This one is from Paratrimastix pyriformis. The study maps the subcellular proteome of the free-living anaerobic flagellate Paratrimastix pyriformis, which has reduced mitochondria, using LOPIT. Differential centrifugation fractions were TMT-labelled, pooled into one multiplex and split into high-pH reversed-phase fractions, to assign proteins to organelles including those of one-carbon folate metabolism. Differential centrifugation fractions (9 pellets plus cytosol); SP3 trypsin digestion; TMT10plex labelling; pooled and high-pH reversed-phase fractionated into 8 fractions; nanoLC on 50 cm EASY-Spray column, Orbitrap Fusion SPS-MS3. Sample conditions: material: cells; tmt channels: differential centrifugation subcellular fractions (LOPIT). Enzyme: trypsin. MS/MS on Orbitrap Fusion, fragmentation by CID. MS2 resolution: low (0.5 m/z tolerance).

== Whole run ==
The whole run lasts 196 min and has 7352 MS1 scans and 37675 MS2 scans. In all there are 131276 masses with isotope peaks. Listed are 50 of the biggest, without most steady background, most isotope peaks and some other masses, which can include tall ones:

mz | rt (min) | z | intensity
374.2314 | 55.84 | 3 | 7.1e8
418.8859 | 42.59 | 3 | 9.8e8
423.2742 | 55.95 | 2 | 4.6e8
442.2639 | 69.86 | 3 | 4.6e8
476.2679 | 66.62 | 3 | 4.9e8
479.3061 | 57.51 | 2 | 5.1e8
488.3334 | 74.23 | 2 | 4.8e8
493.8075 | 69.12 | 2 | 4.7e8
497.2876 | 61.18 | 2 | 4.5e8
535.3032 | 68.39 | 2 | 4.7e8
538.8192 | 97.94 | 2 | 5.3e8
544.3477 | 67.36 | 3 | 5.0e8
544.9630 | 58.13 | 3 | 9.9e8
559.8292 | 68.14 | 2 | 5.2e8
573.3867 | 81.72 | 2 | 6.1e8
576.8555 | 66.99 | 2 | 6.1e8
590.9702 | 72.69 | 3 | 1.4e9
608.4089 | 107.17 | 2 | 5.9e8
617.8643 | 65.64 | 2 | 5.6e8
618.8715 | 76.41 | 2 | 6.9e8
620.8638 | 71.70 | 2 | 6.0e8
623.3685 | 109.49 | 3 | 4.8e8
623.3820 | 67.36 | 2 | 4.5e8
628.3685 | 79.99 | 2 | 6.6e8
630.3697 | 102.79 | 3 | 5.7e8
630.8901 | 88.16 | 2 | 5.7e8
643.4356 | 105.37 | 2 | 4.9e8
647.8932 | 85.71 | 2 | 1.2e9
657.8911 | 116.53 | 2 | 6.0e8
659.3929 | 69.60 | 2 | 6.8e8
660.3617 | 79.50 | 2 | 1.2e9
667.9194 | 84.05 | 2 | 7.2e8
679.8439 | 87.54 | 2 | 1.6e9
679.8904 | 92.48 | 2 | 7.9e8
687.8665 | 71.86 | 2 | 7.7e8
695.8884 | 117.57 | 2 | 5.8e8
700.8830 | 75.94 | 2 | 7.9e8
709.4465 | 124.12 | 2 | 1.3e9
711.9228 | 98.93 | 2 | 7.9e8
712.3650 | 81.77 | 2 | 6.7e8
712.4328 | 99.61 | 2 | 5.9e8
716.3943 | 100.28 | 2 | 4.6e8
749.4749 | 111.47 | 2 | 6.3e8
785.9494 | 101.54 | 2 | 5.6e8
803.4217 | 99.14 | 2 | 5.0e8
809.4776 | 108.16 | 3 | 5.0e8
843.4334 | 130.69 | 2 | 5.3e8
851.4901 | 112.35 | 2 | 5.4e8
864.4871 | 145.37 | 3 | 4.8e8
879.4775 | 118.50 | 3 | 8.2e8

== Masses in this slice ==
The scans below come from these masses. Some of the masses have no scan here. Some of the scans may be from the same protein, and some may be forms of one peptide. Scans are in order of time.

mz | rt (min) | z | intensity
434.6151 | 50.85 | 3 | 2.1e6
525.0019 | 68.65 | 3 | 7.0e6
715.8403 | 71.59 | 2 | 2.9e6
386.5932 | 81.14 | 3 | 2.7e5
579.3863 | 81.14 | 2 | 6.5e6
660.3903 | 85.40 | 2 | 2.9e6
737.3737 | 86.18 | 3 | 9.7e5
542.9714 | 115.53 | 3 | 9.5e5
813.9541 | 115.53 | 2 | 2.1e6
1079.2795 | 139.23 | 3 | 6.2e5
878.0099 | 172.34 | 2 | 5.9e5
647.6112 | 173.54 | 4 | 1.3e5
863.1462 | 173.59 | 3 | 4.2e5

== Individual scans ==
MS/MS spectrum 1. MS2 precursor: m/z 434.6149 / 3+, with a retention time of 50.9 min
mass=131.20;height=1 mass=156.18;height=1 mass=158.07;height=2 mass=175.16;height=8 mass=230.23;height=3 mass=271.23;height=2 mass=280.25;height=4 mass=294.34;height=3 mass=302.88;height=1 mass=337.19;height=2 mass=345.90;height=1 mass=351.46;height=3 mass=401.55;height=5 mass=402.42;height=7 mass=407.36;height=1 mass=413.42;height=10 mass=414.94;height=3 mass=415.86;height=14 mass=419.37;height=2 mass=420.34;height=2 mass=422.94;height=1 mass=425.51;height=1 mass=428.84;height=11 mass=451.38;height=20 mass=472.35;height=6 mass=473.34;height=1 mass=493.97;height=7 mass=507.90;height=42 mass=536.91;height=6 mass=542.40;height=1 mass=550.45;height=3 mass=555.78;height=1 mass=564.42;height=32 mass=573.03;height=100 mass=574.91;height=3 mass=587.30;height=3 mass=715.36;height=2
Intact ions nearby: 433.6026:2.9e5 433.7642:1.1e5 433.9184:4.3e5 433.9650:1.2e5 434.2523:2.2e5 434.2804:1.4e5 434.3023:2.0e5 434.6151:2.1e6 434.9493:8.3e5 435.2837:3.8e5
Ion assignments: [(175.16, "y1"), (451.38, "b4^2+"), (507.90, "b5^2+"), (564.42, "b6^2+"), (158.07, "y1-17"), (428.84, "parent-18^3+")]
Assignment: [+229.1629]-K[+229.1629]QEGLLR - very low; [+229.1629]-K[+229.1629]ENIALR - very low; [+229.1629]-K[+229.1629]LEQGLR - very low
Protein: Uncharacterized protein (PAPYR_8488, A0ABQ8UC02), if the peptide is right

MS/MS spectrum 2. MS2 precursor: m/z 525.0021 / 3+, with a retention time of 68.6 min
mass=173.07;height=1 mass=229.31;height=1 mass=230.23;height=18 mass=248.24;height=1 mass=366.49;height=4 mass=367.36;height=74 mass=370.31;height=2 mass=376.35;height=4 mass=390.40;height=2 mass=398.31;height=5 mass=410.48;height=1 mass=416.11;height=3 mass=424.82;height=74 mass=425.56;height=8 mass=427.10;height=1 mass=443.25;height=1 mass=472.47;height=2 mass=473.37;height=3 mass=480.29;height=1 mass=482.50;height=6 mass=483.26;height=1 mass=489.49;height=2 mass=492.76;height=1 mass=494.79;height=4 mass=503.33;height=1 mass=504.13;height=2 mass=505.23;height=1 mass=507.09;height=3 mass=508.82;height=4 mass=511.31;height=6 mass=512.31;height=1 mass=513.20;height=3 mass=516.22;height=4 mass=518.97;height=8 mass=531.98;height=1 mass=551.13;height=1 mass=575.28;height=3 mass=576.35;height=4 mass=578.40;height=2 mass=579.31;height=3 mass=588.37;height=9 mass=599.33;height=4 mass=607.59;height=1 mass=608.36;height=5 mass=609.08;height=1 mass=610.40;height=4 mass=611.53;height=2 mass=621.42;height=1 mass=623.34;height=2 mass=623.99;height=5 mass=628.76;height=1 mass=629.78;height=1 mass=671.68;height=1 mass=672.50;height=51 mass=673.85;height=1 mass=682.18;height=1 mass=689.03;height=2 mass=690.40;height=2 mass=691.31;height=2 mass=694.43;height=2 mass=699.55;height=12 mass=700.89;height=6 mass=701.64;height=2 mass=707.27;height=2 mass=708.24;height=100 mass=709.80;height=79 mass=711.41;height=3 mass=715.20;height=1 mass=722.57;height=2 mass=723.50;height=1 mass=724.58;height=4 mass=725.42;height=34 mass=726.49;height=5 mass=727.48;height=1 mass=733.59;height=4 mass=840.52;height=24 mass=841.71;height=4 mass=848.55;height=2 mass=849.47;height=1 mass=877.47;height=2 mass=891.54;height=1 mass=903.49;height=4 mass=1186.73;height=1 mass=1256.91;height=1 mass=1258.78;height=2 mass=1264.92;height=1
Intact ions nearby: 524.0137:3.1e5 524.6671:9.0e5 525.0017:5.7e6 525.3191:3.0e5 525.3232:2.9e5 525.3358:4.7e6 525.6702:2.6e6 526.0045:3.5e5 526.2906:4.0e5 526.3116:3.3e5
Ion assignments: [(376.35, "y1"), (733.59, "y2"), (367.36, "y2^2+"), (424.82, "y3^2+"), (482.50, "y4^2+"), (588.37, "y6^2+"), (623.99, "y7^2+"), (398.31, "b2"), (511.31, "b3"), (610.40, "b4"), (725.42, "b5"), (840.52, "b6"), (599.33, "b7^2+"), (473.37, "y4-18^2+"), (518.97, "parent-18^3+"), (512.31, "b3 iso1"), (611.53, "b4 iso1"), (726.49, "b5 iso1"), (841.71, "b6 iso1")]
Assignment: [+229.1629]-PALVDDK[+229.1629]K[+229.1629] - very high
Protein: Uncharacterized protein (PAPYR_3484, A0ABQ8UQ73)

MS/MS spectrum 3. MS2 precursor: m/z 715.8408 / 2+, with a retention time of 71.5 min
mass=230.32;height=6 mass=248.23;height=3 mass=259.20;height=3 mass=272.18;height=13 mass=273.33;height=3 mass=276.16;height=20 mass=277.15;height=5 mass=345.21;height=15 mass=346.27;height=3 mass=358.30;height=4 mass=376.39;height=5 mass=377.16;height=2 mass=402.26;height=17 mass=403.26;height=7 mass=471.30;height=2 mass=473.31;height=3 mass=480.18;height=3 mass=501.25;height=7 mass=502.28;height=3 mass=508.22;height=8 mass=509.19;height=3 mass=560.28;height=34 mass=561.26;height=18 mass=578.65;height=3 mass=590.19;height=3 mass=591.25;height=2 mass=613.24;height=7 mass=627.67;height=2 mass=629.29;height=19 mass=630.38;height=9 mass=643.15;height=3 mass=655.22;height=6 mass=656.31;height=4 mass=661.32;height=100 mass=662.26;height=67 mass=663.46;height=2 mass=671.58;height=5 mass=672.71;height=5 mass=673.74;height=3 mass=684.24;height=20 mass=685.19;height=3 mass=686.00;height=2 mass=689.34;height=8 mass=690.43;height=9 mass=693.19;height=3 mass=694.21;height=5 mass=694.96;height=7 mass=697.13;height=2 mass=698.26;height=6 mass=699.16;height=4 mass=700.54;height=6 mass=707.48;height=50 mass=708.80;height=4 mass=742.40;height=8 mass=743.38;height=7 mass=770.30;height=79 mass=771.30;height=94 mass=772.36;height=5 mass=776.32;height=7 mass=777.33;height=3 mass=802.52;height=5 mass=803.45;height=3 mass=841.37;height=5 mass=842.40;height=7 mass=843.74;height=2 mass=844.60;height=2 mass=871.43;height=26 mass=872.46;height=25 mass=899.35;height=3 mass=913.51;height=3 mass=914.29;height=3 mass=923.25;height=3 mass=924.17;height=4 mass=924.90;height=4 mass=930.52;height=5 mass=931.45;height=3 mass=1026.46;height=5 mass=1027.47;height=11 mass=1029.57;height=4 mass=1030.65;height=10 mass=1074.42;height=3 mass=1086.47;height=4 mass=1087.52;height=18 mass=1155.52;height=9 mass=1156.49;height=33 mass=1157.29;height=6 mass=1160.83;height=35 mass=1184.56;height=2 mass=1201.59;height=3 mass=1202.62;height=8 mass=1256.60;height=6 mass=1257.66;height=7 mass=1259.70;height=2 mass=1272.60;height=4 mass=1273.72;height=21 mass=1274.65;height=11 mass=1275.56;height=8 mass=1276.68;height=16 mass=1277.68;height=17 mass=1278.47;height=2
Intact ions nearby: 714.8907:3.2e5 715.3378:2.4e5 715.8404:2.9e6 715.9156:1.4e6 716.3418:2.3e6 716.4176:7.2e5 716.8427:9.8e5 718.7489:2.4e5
Ion assignments: [(276.16, "y2"), (590.19, "y5"), (661.32, "y6"), (776.32, "y7"), (1086.47, "y9"), (345.21, "b1"), (508.22, "b2"), (655.22, "b3"), (770.30, "b4"), (841.37, "b5"), (1026.46, "b7"), (1155.52, "b8"), (1256.60, "b9"), (259.20, "y2-17"), (480.18, "a2"), (742.40, "a4"), (509.19, "b2 iso1"), (777.33, "y7 iso1")]
Assignment: [+229.1629]-DYFDAGQETR - very high
Protein: 4Fe-4S dicluster domain-containing protein (PAPYR_4505, A0ABQ8UKW8)

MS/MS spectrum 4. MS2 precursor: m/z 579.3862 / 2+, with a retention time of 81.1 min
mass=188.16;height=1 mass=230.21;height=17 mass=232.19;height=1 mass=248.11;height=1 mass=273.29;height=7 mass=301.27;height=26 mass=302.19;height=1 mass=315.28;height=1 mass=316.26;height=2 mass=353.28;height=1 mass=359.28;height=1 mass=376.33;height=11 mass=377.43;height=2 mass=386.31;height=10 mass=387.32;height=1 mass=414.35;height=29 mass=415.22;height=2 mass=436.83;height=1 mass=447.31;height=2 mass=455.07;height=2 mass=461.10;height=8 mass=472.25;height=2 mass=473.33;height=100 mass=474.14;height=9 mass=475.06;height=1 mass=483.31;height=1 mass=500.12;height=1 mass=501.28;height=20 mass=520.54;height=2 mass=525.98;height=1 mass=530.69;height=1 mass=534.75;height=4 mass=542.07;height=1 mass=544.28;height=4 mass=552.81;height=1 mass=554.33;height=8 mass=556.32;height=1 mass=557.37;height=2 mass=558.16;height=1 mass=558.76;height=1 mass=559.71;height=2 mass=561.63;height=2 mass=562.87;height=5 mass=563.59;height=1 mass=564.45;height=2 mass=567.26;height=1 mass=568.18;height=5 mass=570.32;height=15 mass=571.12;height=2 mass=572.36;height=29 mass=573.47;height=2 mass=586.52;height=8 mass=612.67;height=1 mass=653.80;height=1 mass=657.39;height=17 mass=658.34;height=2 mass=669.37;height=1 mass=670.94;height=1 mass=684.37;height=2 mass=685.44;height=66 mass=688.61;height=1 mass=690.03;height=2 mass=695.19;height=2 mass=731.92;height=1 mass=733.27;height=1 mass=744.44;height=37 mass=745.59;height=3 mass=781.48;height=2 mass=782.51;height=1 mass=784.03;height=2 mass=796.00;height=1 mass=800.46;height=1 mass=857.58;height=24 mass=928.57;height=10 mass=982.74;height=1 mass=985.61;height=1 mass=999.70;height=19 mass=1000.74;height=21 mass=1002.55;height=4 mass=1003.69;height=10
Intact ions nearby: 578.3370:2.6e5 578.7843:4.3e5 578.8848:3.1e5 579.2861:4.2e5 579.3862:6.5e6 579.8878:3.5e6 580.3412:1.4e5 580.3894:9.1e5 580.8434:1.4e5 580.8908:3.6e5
Ion assignments: [(376.33, "y1"), (586.52, "y3"), (657.39, "y4"), (744.44, "y5"), (857.58, "y6"), (301.27, "b1"), (414.35, "b2"), (501.28, "b3"), (572.36, "b4"), (685.44, "b5"), (554.33, "b4-18"), (273.29, "a1"), (386.31, "a2"), (544.28, "a4"), (473.33, "y2 or a3"), (570.32, "parent-18^2+"), (377.43, "y1 iso1"), (415.22, "b2 iso1"), (573.47, "b4 iso1"), (658.34, "y4 iso1"), (745.59, "y5 iso1")]
Assignment: [+229.1629]-AISALPK[+229.1629] - very high
Protein: 4Fe-4S dicluster domain-containing protein (PAPYR_4505, A0ABQ8UKW8)

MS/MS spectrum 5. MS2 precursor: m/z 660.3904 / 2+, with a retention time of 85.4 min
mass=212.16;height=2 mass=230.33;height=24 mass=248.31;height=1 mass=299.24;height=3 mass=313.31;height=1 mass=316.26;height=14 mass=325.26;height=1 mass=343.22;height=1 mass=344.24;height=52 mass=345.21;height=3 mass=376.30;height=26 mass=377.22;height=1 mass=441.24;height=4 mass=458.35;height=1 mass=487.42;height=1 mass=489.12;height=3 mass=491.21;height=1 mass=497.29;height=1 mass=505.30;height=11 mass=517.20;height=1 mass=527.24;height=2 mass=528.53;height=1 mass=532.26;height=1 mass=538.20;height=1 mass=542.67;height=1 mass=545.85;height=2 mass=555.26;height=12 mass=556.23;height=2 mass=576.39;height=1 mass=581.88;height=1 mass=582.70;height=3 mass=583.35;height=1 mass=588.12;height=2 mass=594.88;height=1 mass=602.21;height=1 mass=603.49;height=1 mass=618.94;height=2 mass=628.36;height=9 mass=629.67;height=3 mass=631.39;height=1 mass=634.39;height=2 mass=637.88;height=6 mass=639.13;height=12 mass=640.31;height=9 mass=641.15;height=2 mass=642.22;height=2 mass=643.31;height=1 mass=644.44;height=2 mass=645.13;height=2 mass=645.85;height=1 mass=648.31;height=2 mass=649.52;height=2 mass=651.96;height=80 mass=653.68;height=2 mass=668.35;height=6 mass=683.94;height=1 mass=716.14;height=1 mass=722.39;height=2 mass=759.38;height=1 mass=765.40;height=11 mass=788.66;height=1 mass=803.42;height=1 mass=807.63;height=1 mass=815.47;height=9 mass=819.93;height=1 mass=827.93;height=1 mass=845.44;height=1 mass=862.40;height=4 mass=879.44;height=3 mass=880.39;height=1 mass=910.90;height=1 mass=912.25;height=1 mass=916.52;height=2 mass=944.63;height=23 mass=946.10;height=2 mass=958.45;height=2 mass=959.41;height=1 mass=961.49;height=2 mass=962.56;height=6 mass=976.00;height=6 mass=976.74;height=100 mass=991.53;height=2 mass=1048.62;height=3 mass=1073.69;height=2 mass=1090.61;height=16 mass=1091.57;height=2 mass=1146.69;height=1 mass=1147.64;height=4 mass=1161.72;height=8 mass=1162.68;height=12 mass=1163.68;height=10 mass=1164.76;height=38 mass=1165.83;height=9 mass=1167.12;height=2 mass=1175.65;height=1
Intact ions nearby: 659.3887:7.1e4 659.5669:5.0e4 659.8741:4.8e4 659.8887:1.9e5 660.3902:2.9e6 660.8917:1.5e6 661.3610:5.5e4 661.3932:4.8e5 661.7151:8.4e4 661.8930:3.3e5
Ion assignments: [(376.30, "y1"), (505.30, "y2"), (765.40, "y4"), (879.44, "y5"), (976.74, "y6"), (344.24, "b1"), (441.24, "b2"), (555.26, "b3"), (668.35, "b4"), (815.47, "b5"), (944.63, "b6"), (862.40, "y5-17"), (958.45, "y6-18"), (316.26, "a1"), (377.22, "y1 iso1"), (556.23, "b3 iso1"), (880.39, "y5 iso1"), (959.41, "y6-18 iso1")]
Assignment: [+229.1629]-NPNIFEK[+229.1629] - very high
Protein: K+ channel tetramerization subfamily protein (PAPYR_6310, A0ABQ8UHZ4)

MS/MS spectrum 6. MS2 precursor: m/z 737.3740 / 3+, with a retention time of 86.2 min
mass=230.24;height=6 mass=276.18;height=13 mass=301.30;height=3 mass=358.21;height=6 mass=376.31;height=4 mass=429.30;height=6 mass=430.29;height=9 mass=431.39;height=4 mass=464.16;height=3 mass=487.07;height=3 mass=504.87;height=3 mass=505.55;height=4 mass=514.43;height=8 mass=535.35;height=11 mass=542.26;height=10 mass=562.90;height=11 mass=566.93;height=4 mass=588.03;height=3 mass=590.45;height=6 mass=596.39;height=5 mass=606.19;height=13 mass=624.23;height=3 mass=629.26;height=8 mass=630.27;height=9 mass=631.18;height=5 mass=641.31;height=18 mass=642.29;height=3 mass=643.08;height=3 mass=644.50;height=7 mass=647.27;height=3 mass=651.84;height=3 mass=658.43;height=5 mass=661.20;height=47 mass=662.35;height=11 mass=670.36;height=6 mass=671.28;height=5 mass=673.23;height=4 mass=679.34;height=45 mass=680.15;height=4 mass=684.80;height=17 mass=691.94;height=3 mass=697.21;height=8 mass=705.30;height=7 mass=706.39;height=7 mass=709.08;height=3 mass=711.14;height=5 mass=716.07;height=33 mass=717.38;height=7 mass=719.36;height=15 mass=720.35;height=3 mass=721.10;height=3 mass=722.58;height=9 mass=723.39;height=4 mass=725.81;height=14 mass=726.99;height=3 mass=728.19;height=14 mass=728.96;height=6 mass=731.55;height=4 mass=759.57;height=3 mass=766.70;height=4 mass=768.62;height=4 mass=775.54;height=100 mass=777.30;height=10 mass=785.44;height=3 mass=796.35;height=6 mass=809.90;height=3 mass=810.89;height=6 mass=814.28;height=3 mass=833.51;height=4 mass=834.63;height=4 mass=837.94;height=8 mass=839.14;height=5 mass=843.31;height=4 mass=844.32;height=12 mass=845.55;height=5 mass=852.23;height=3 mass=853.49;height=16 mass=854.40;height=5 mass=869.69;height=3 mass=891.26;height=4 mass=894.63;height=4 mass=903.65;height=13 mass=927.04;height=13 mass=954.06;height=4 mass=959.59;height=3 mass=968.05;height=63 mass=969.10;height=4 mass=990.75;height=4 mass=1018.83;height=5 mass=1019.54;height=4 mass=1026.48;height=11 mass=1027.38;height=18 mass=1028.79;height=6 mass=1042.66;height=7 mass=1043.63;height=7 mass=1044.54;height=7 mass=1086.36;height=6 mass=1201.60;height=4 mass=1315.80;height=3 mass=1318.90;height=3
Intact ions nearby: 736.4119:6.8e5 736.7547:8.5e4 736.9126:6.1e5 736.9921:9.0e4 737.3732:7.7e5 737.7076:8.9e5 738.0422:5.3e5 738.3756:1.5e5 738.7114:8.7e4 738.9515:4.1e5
Against scan 3, the neutral mass is about 779.43 Da heavier. The peaks in common include scan 3's y2, y6 and y9.
Ion assignments: [(276.18, "y2"), (661.20, "y6"), (1086.36, "y9"), (679.34, "y11^2+"), (785.44, "y13^2+"), (927.04, "y16^2+"), (358.21, "b1"), (429.30, "b2"), (542.26, "b3"), (641.31, "b4"), (853.49, "b6"), (562.90, "b8^2+"), (775.54, "b11^2+"), (810.89, "b12^2+"), (903.65, "b14^2+"), (968.05, "b15^2+"), (514.43, "a3"), (728.19, "y12-17^2+ or y12-18^2+"), (642.29, "b4 iso1"), (662.35, "y6 iso1"), (854.40, "b6 iso1")]
Assignment: [+229.1629]-QAIVPDRDYFDAGQETR - very high
Protein: 4Fe-4S dicluster domain-containing protein (PAPYR_4505, A0ABQ8UKW8)

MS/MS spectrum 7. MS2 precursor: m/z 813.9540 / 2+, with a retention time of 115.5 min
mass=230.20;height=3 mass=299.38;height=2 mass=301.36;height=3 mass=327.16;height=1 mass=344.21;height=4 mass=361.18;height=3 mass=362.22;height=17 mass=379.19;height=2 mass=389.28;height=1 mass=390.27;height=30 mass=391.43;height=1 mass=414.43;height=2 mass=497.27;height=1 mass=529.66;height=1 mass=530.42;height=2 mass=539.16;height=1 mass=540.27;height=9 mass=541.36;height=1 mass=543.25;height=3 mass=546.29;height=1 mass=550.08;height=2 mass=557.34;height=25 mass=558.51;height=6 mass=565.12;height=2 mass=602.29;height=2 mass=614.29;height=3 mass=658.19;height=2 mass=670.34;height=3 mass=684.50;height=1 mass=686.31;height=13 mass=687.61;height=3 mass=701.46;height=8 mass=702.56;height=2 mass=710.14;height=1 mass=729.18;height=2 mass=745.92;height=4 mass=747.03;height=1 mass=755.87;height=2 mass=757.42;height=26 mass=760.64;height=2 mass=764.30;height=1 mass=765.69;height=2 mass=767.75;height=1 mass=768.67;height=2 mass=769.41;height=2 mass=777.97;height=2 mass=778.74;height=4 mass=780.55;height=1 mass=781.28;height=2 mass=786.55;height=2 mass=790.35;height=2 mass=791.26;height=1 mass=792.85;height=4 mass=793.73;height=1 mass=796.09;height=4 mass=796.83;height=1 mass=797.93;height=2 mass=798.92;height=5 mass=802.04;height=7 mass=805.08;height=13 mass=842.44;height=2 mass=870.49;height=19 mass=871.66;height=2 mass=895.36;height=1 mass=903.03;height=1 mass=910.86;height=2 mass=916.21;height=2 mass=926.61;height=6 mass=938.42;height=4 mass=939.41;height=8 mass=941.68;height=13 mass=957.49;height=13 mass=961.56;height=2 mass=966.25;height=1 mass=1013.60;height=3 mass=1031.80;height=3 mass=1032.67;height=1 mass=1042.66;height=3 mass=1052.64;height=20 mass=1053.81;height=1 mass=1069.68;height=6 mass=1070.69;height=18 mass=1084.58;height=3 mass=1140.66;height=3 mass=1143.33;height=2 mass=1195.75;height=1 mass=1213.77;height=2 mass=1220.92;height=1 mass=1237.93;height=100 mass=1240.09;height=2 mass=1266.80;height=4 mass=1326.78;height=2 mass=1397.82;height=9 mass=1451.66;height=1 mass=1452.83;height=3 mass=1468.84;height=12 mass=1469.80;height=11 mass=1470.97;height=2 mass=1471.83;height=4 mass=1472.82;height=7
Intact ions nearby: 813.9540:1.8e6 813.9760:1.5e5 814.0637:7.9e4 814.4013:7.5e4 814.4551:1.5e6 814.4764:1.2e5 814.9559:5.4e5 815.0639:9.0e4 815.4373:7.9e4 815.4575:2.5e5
Ion assignments: [(361.18, "y2"), (557.34, "y4"), (670.34, "y5"), (941.68, "y8"), (1069.68, "y9"), (1140.66, "y10"), (1237.93, "y11"), (390.27, "b1"), (686.31, "b4"), (957.49, "b7"), (1070.69, "b8"), (1266.80, "b10"), (1452.83, "b11"), (344.21, "y2-17"), (540.27, "b3-18"), (939.41, "b7-18"), (362.22, "a1"), (530.42, "a3"), (1042.66, "a8"), (757.42, "b5 or y6"), (870.49, "b6 or y7"), (1052.64, "b8-18 or y9-17"), (805.08, "parent-18^2+"), (391.43, "b1 iso1"), (541.36, "b3-18 iso1"), (558.51, "y4 iso1")]
Assignment: [+229.1629]-C[+57.0215]PAQAISIPVWR - very high
Protein: 4Fe-4S dicluster domain-containing protein (PAPYR_4505, A0ABQ8UKW8)

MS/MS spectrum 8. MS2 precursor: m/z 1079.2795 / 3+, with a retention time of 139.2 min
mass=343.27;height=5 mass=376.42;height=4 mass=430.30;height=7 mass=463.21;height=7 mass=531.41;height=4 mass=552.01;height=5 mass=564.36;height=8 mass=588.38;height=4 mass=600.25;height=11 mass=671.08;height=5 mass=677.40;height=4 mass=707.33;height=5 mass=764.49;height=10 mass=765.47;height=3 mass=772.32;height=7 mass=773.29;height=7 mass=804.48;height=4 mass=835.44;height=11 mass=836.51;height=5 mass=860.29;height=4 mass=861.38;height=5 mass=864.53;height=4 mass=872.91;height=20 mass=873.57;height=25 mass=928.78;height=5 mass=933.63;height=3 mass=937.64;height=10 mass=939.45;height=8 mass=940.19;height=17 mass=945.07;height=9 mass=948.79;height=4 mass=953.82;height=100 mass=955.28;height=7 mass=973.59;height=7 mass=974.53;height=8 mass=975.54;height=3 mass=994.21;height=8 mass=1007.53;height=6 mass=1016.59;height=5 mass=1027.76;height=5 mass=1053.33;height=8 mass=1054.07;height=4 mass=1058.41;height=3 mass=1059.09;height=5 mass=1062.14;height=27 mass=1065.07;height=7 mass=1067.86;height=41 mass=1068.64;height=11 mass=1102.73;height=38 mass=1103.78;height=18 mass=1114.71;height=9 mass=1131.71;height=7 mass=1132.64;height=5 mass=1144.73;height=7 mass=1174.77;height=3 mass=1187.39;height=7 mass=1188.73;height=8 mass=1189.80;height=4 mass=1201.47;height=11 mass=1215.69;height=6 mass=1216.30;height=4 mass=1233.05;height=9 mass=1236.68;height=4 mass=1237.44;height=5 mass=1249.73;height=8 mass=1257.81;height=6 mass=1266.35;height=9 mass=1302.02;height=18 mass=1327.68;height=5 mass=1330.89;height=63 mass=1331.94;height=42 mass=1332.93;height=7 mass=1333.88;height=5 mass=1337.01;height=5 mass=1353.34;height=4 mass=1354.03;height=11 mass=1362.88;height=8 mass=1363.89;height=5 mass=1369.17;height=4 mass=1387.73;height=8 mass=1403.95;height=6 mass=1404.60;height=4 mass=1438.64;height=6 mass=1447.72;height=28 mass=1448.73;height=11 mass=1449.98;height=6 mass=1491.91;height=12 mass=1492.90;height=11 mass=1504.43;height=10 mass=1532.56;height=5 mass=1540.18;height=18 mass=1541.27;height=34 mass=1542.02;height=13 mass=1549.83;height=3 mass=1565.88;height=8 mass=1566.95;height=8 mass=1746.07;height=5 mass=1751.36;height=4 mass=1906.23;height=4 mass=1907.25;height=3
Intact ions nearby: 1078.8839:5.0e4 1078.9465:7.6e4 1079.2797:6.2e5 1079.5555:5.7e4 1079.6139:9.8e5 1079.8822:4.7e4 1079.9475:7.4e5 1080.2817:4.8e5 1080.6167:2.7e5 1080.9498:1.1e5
Ion assignments: no ion series assigned
Assignment: no reliable match

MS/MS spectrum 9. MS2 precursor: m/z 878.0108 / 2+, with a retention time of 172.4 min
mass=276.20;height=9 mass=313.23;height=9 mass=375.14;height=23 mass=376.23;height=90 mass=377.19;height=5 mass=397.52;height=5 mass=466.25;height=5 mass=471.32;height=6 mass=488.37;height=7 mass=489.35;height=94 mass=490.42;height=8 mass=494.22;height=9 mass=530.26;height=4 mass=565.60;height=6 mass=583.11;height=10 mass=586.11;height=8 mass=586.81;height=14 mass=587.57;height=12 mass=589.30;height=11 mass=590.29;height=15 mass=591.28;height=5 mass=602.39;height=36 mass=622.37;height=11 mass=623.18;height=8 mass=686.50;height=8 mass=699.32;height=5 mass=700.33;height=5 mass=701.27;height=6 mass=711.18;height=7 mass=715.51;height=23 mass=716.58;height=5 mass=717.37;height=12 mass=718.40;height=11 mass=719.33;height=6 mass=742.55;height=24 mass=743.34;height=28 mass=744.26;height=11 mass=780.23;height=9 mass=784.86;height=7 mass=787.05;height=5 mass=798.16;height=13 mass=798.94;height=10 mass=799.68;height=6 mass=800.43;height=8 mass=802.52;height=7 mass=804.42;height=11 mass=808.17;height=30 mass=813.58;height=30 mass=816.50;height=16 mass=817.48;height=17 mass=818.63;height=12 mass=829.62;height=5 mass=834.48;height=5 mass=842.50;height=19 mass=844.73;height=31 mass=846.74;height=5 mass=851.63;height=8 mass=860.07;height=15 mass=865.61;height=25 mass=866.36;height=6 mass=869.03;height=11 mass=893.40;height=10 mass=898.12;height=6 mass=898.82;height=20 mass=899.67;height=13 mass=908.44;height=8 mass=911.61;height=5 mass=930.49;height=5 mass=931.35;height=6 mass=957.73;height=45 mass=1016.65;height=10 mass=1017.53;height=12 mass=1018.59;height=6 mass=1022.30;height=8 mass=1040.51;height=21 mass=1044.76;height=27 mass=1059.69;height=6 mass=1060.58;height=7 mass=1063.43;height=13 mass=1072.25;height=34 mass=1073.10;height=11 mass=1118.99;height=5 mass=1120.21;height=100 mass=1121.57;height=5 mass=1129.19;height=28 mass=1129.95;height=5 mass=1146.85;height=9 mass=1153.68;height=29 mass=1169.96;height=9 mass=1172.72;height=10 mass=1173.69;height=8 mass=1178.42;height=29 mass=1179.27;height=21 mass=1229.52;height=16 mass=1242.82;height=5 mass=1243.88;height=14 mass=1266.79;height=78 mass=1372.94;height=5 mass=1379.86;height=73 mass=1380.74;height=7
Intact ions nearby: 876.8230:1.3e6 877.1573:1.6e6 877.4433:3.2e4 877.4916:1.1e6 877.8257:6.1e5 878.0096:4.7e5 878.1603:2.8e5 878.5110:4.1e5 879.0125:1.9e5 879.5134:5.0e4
Ion assignments: [(376.23, "y1"), (489.35, "y2"), (602.39, "y3"), (715.51, "y4"), (844.73, "y5"), (957.73, "y6"), (1044.76, "y7"), (1172.72, "y8"), (1243.88, "y9"), (622.37, "y9^2+"), (813.58, "y13^2+"), (583.11, "b6"), (911.61, "b9"), (1040.51, "b10"), (1153.68, "b11"), (1266.79, "b12"), (1379.86, "b13"), (471.32, "y2-18"), (494.22, "b5-18"), (893.40, "b9-18"), (869.03, "parent-18^2+"), (377.19, "y1 iso1"), (490.42, "y2 iso1"), (716.58, "y4 iso1"), (1173.69, "y8 iso1"), (1380.74, "b13 iso1")]
Assignment: [+42.0106]-SGPLDAQSLELILK[+229.1629] - very high
Protein: TATA binding protein associated factor 21kDa subunit (PAPYR_2002, A0ABQ8USX5)

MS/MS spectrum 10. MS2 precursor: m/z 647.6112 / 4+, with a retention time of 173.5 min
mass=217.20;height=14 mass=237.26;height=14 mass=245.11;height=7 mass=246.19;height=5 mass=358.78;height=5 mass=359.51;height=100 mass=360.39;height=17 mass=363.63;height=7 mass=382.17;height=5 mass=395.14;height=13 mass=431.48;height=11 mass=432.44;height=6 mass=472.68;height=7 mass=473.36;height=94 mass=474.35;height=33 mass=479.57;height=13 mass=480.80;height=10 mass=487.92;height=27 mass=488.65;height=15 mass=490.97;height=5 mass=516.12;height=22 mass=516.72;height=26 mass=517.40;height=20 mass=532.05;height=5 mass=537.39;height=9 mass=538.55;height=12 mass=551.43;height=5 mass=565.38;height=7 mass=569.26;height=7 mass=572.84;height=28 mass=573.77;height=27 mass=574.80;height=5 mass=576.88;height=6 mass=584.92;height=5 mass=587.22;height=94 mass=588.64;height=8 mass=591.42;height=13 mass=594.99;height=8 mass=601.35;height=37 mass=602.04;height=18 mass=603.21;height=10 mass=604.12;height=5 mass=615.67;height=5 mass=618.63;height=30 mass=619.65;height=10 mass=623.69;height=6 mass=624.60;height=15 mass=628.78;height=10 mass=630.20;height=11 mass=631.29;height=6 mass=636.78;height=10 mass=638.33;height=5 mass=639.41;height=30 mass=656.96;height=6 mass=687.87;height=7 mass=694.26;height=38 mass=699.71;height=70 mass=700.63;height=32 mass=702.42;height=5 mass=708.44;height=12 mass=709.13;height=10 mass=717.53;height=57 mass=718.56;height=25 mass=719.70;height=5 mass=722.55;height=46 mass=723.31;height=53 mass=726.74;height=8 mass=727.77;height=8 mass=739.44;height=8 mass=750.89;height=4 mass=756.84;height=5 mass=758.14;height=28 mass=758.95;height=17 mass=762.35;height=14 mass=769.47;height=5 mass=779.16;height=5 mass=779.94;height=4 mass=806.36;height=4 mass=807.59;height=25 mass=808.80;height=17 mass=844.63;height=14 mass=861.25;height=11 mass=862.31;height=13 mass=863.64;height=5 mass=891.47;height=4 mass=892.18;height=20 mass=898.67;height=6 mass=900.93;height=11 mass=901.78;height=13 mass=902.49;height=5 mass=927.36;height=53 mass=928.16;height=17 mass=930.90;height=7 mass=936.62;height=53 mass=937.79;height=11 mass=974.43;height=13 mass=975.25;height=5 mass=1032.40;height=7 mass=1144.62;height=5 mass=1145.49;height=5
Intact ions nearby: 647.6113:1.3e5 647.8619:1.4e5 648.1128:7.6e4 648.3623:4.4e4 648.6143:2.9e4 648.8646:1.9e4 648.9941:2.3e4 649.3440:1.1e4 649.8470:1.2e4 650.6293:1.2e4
Ion assignments: [(473.36, "y2"), (237.26, "y2^2+"), (717.53, "y4"), (359.51, "y4^2+"), (901.78, "y6"), (537.39, "y8^2+"), (587.22, "y9^2+"), (694.26, "y11^2+"), (722.55, "y12^2+"), (779.16, "y13^2+"), (807.59, "y14^2+"), (762.35, "b5"), (861.25, "b6"), (974.43, "b7"), (1144.62, "b9"), (601.35, "b10^2+"), (708.44, "b12^2+"), (758.14, "b13^2+"), (900.93, "b16^2+"), (474.35, "y2 iso1"), (718.56, "y4 iso1"), (975.25, "b7 iso1")]
Assignment: [+229.1629]-C[+57.0215]DAADVIGLGTLVDGLAPFPK[+229.1629] - very high
Protein: 4Fe-4S dicluster domain-containing protein (PAPYR_4505, A0ABQ8UKW8)

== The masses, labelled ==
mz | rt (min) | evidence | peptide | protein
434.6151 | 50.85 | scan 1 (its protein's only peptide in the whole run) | [+229.1629]-K[+229.1629]QEGLLR (only a guess) | Uncharacterized protein (A0ABQ8UC02), if the peptide is right (rests on one peptide)
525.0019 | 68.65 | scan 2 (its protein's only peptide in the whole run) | [+229.1629]-PALVDDK[+229.1629]K[+229.1629] | Uncharacterized protein (A0ABQ8UQ73) (rests on one peptide)
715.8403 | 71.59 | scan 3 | [+229.1629]-DYFDAGQETR | 4Fe-4S dicluster domain-containing protein (A0ABQ8UKW8)
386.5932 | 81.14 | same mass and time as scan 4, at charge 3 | [+229.1629]-AISALPK[+229.1629] | 4Fe-4S dicluster domain-containing protein (A0ABQ8UKW8)
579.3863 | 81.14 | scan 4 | [+229.1629]-AISALPK[+229.1629] | 4Fe-4S dicluster domain-containing protein (A0ABQ8UKW8)
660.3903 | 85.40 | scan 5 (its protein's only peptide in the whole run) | [+229.1629]-NPNIFEK[+229.1629] | K+ channel tetramerization subfamily protein (A0ABQ8UHZ4) (rests on one peptide)
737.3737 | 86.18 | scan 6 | [+229.1629]-QAIVPDRDYFDAGQETR | 4Fe-4S dicluster domain-containing protein (A0ABQ8UKW8)
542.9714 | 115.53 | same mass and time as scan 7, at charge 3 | [+229.1629]-C[+57.0215]PAQAISIPVWR | 4Fe-4S dicluster domain-containing protein (A0ABQ8UKW8)
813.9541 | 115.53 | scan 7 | [+229.1629]-C[+57.0215]PAQAISIPVWR | 4Fe-4S dicluster domain-containing protein (A0ABQ8UKW8)
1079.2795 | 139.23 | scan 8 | no label | -
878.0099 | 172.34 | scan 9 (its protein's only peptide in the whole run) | [+42.0106]-SGPLDAQSLELILK[+229.1629] | TATA binding protein associated factor 21kDa subunit (A0ABQ8USX5) (rests on one peptide)
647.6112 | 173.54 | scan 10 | [+229.1629]-C[+57.0215]DAADVIGLGTLVDGLAPFPK[+229.1629] | 4Fe-4S dicluster domain-containing protein (A0ABQ8UKW8)
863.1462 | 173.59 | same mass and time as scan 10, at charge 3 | [+229.1629]-C[+57.0215]DAADVIGLGTLVDGLAPFPK[+229.1629] | 4Fe-4S dicluster domain-containing protein (A0ABQ8UKW8)

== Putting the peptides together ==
- Scans 3, 4, 6, 7 and 10: 5 peptides of 4Fe-4S dicluster domain-containing protein (PAPYR_4505, A0ABQ8UKW8). These scans cover residues 73-93, 97-103, 155-171 and 273-284 of its 342 residues.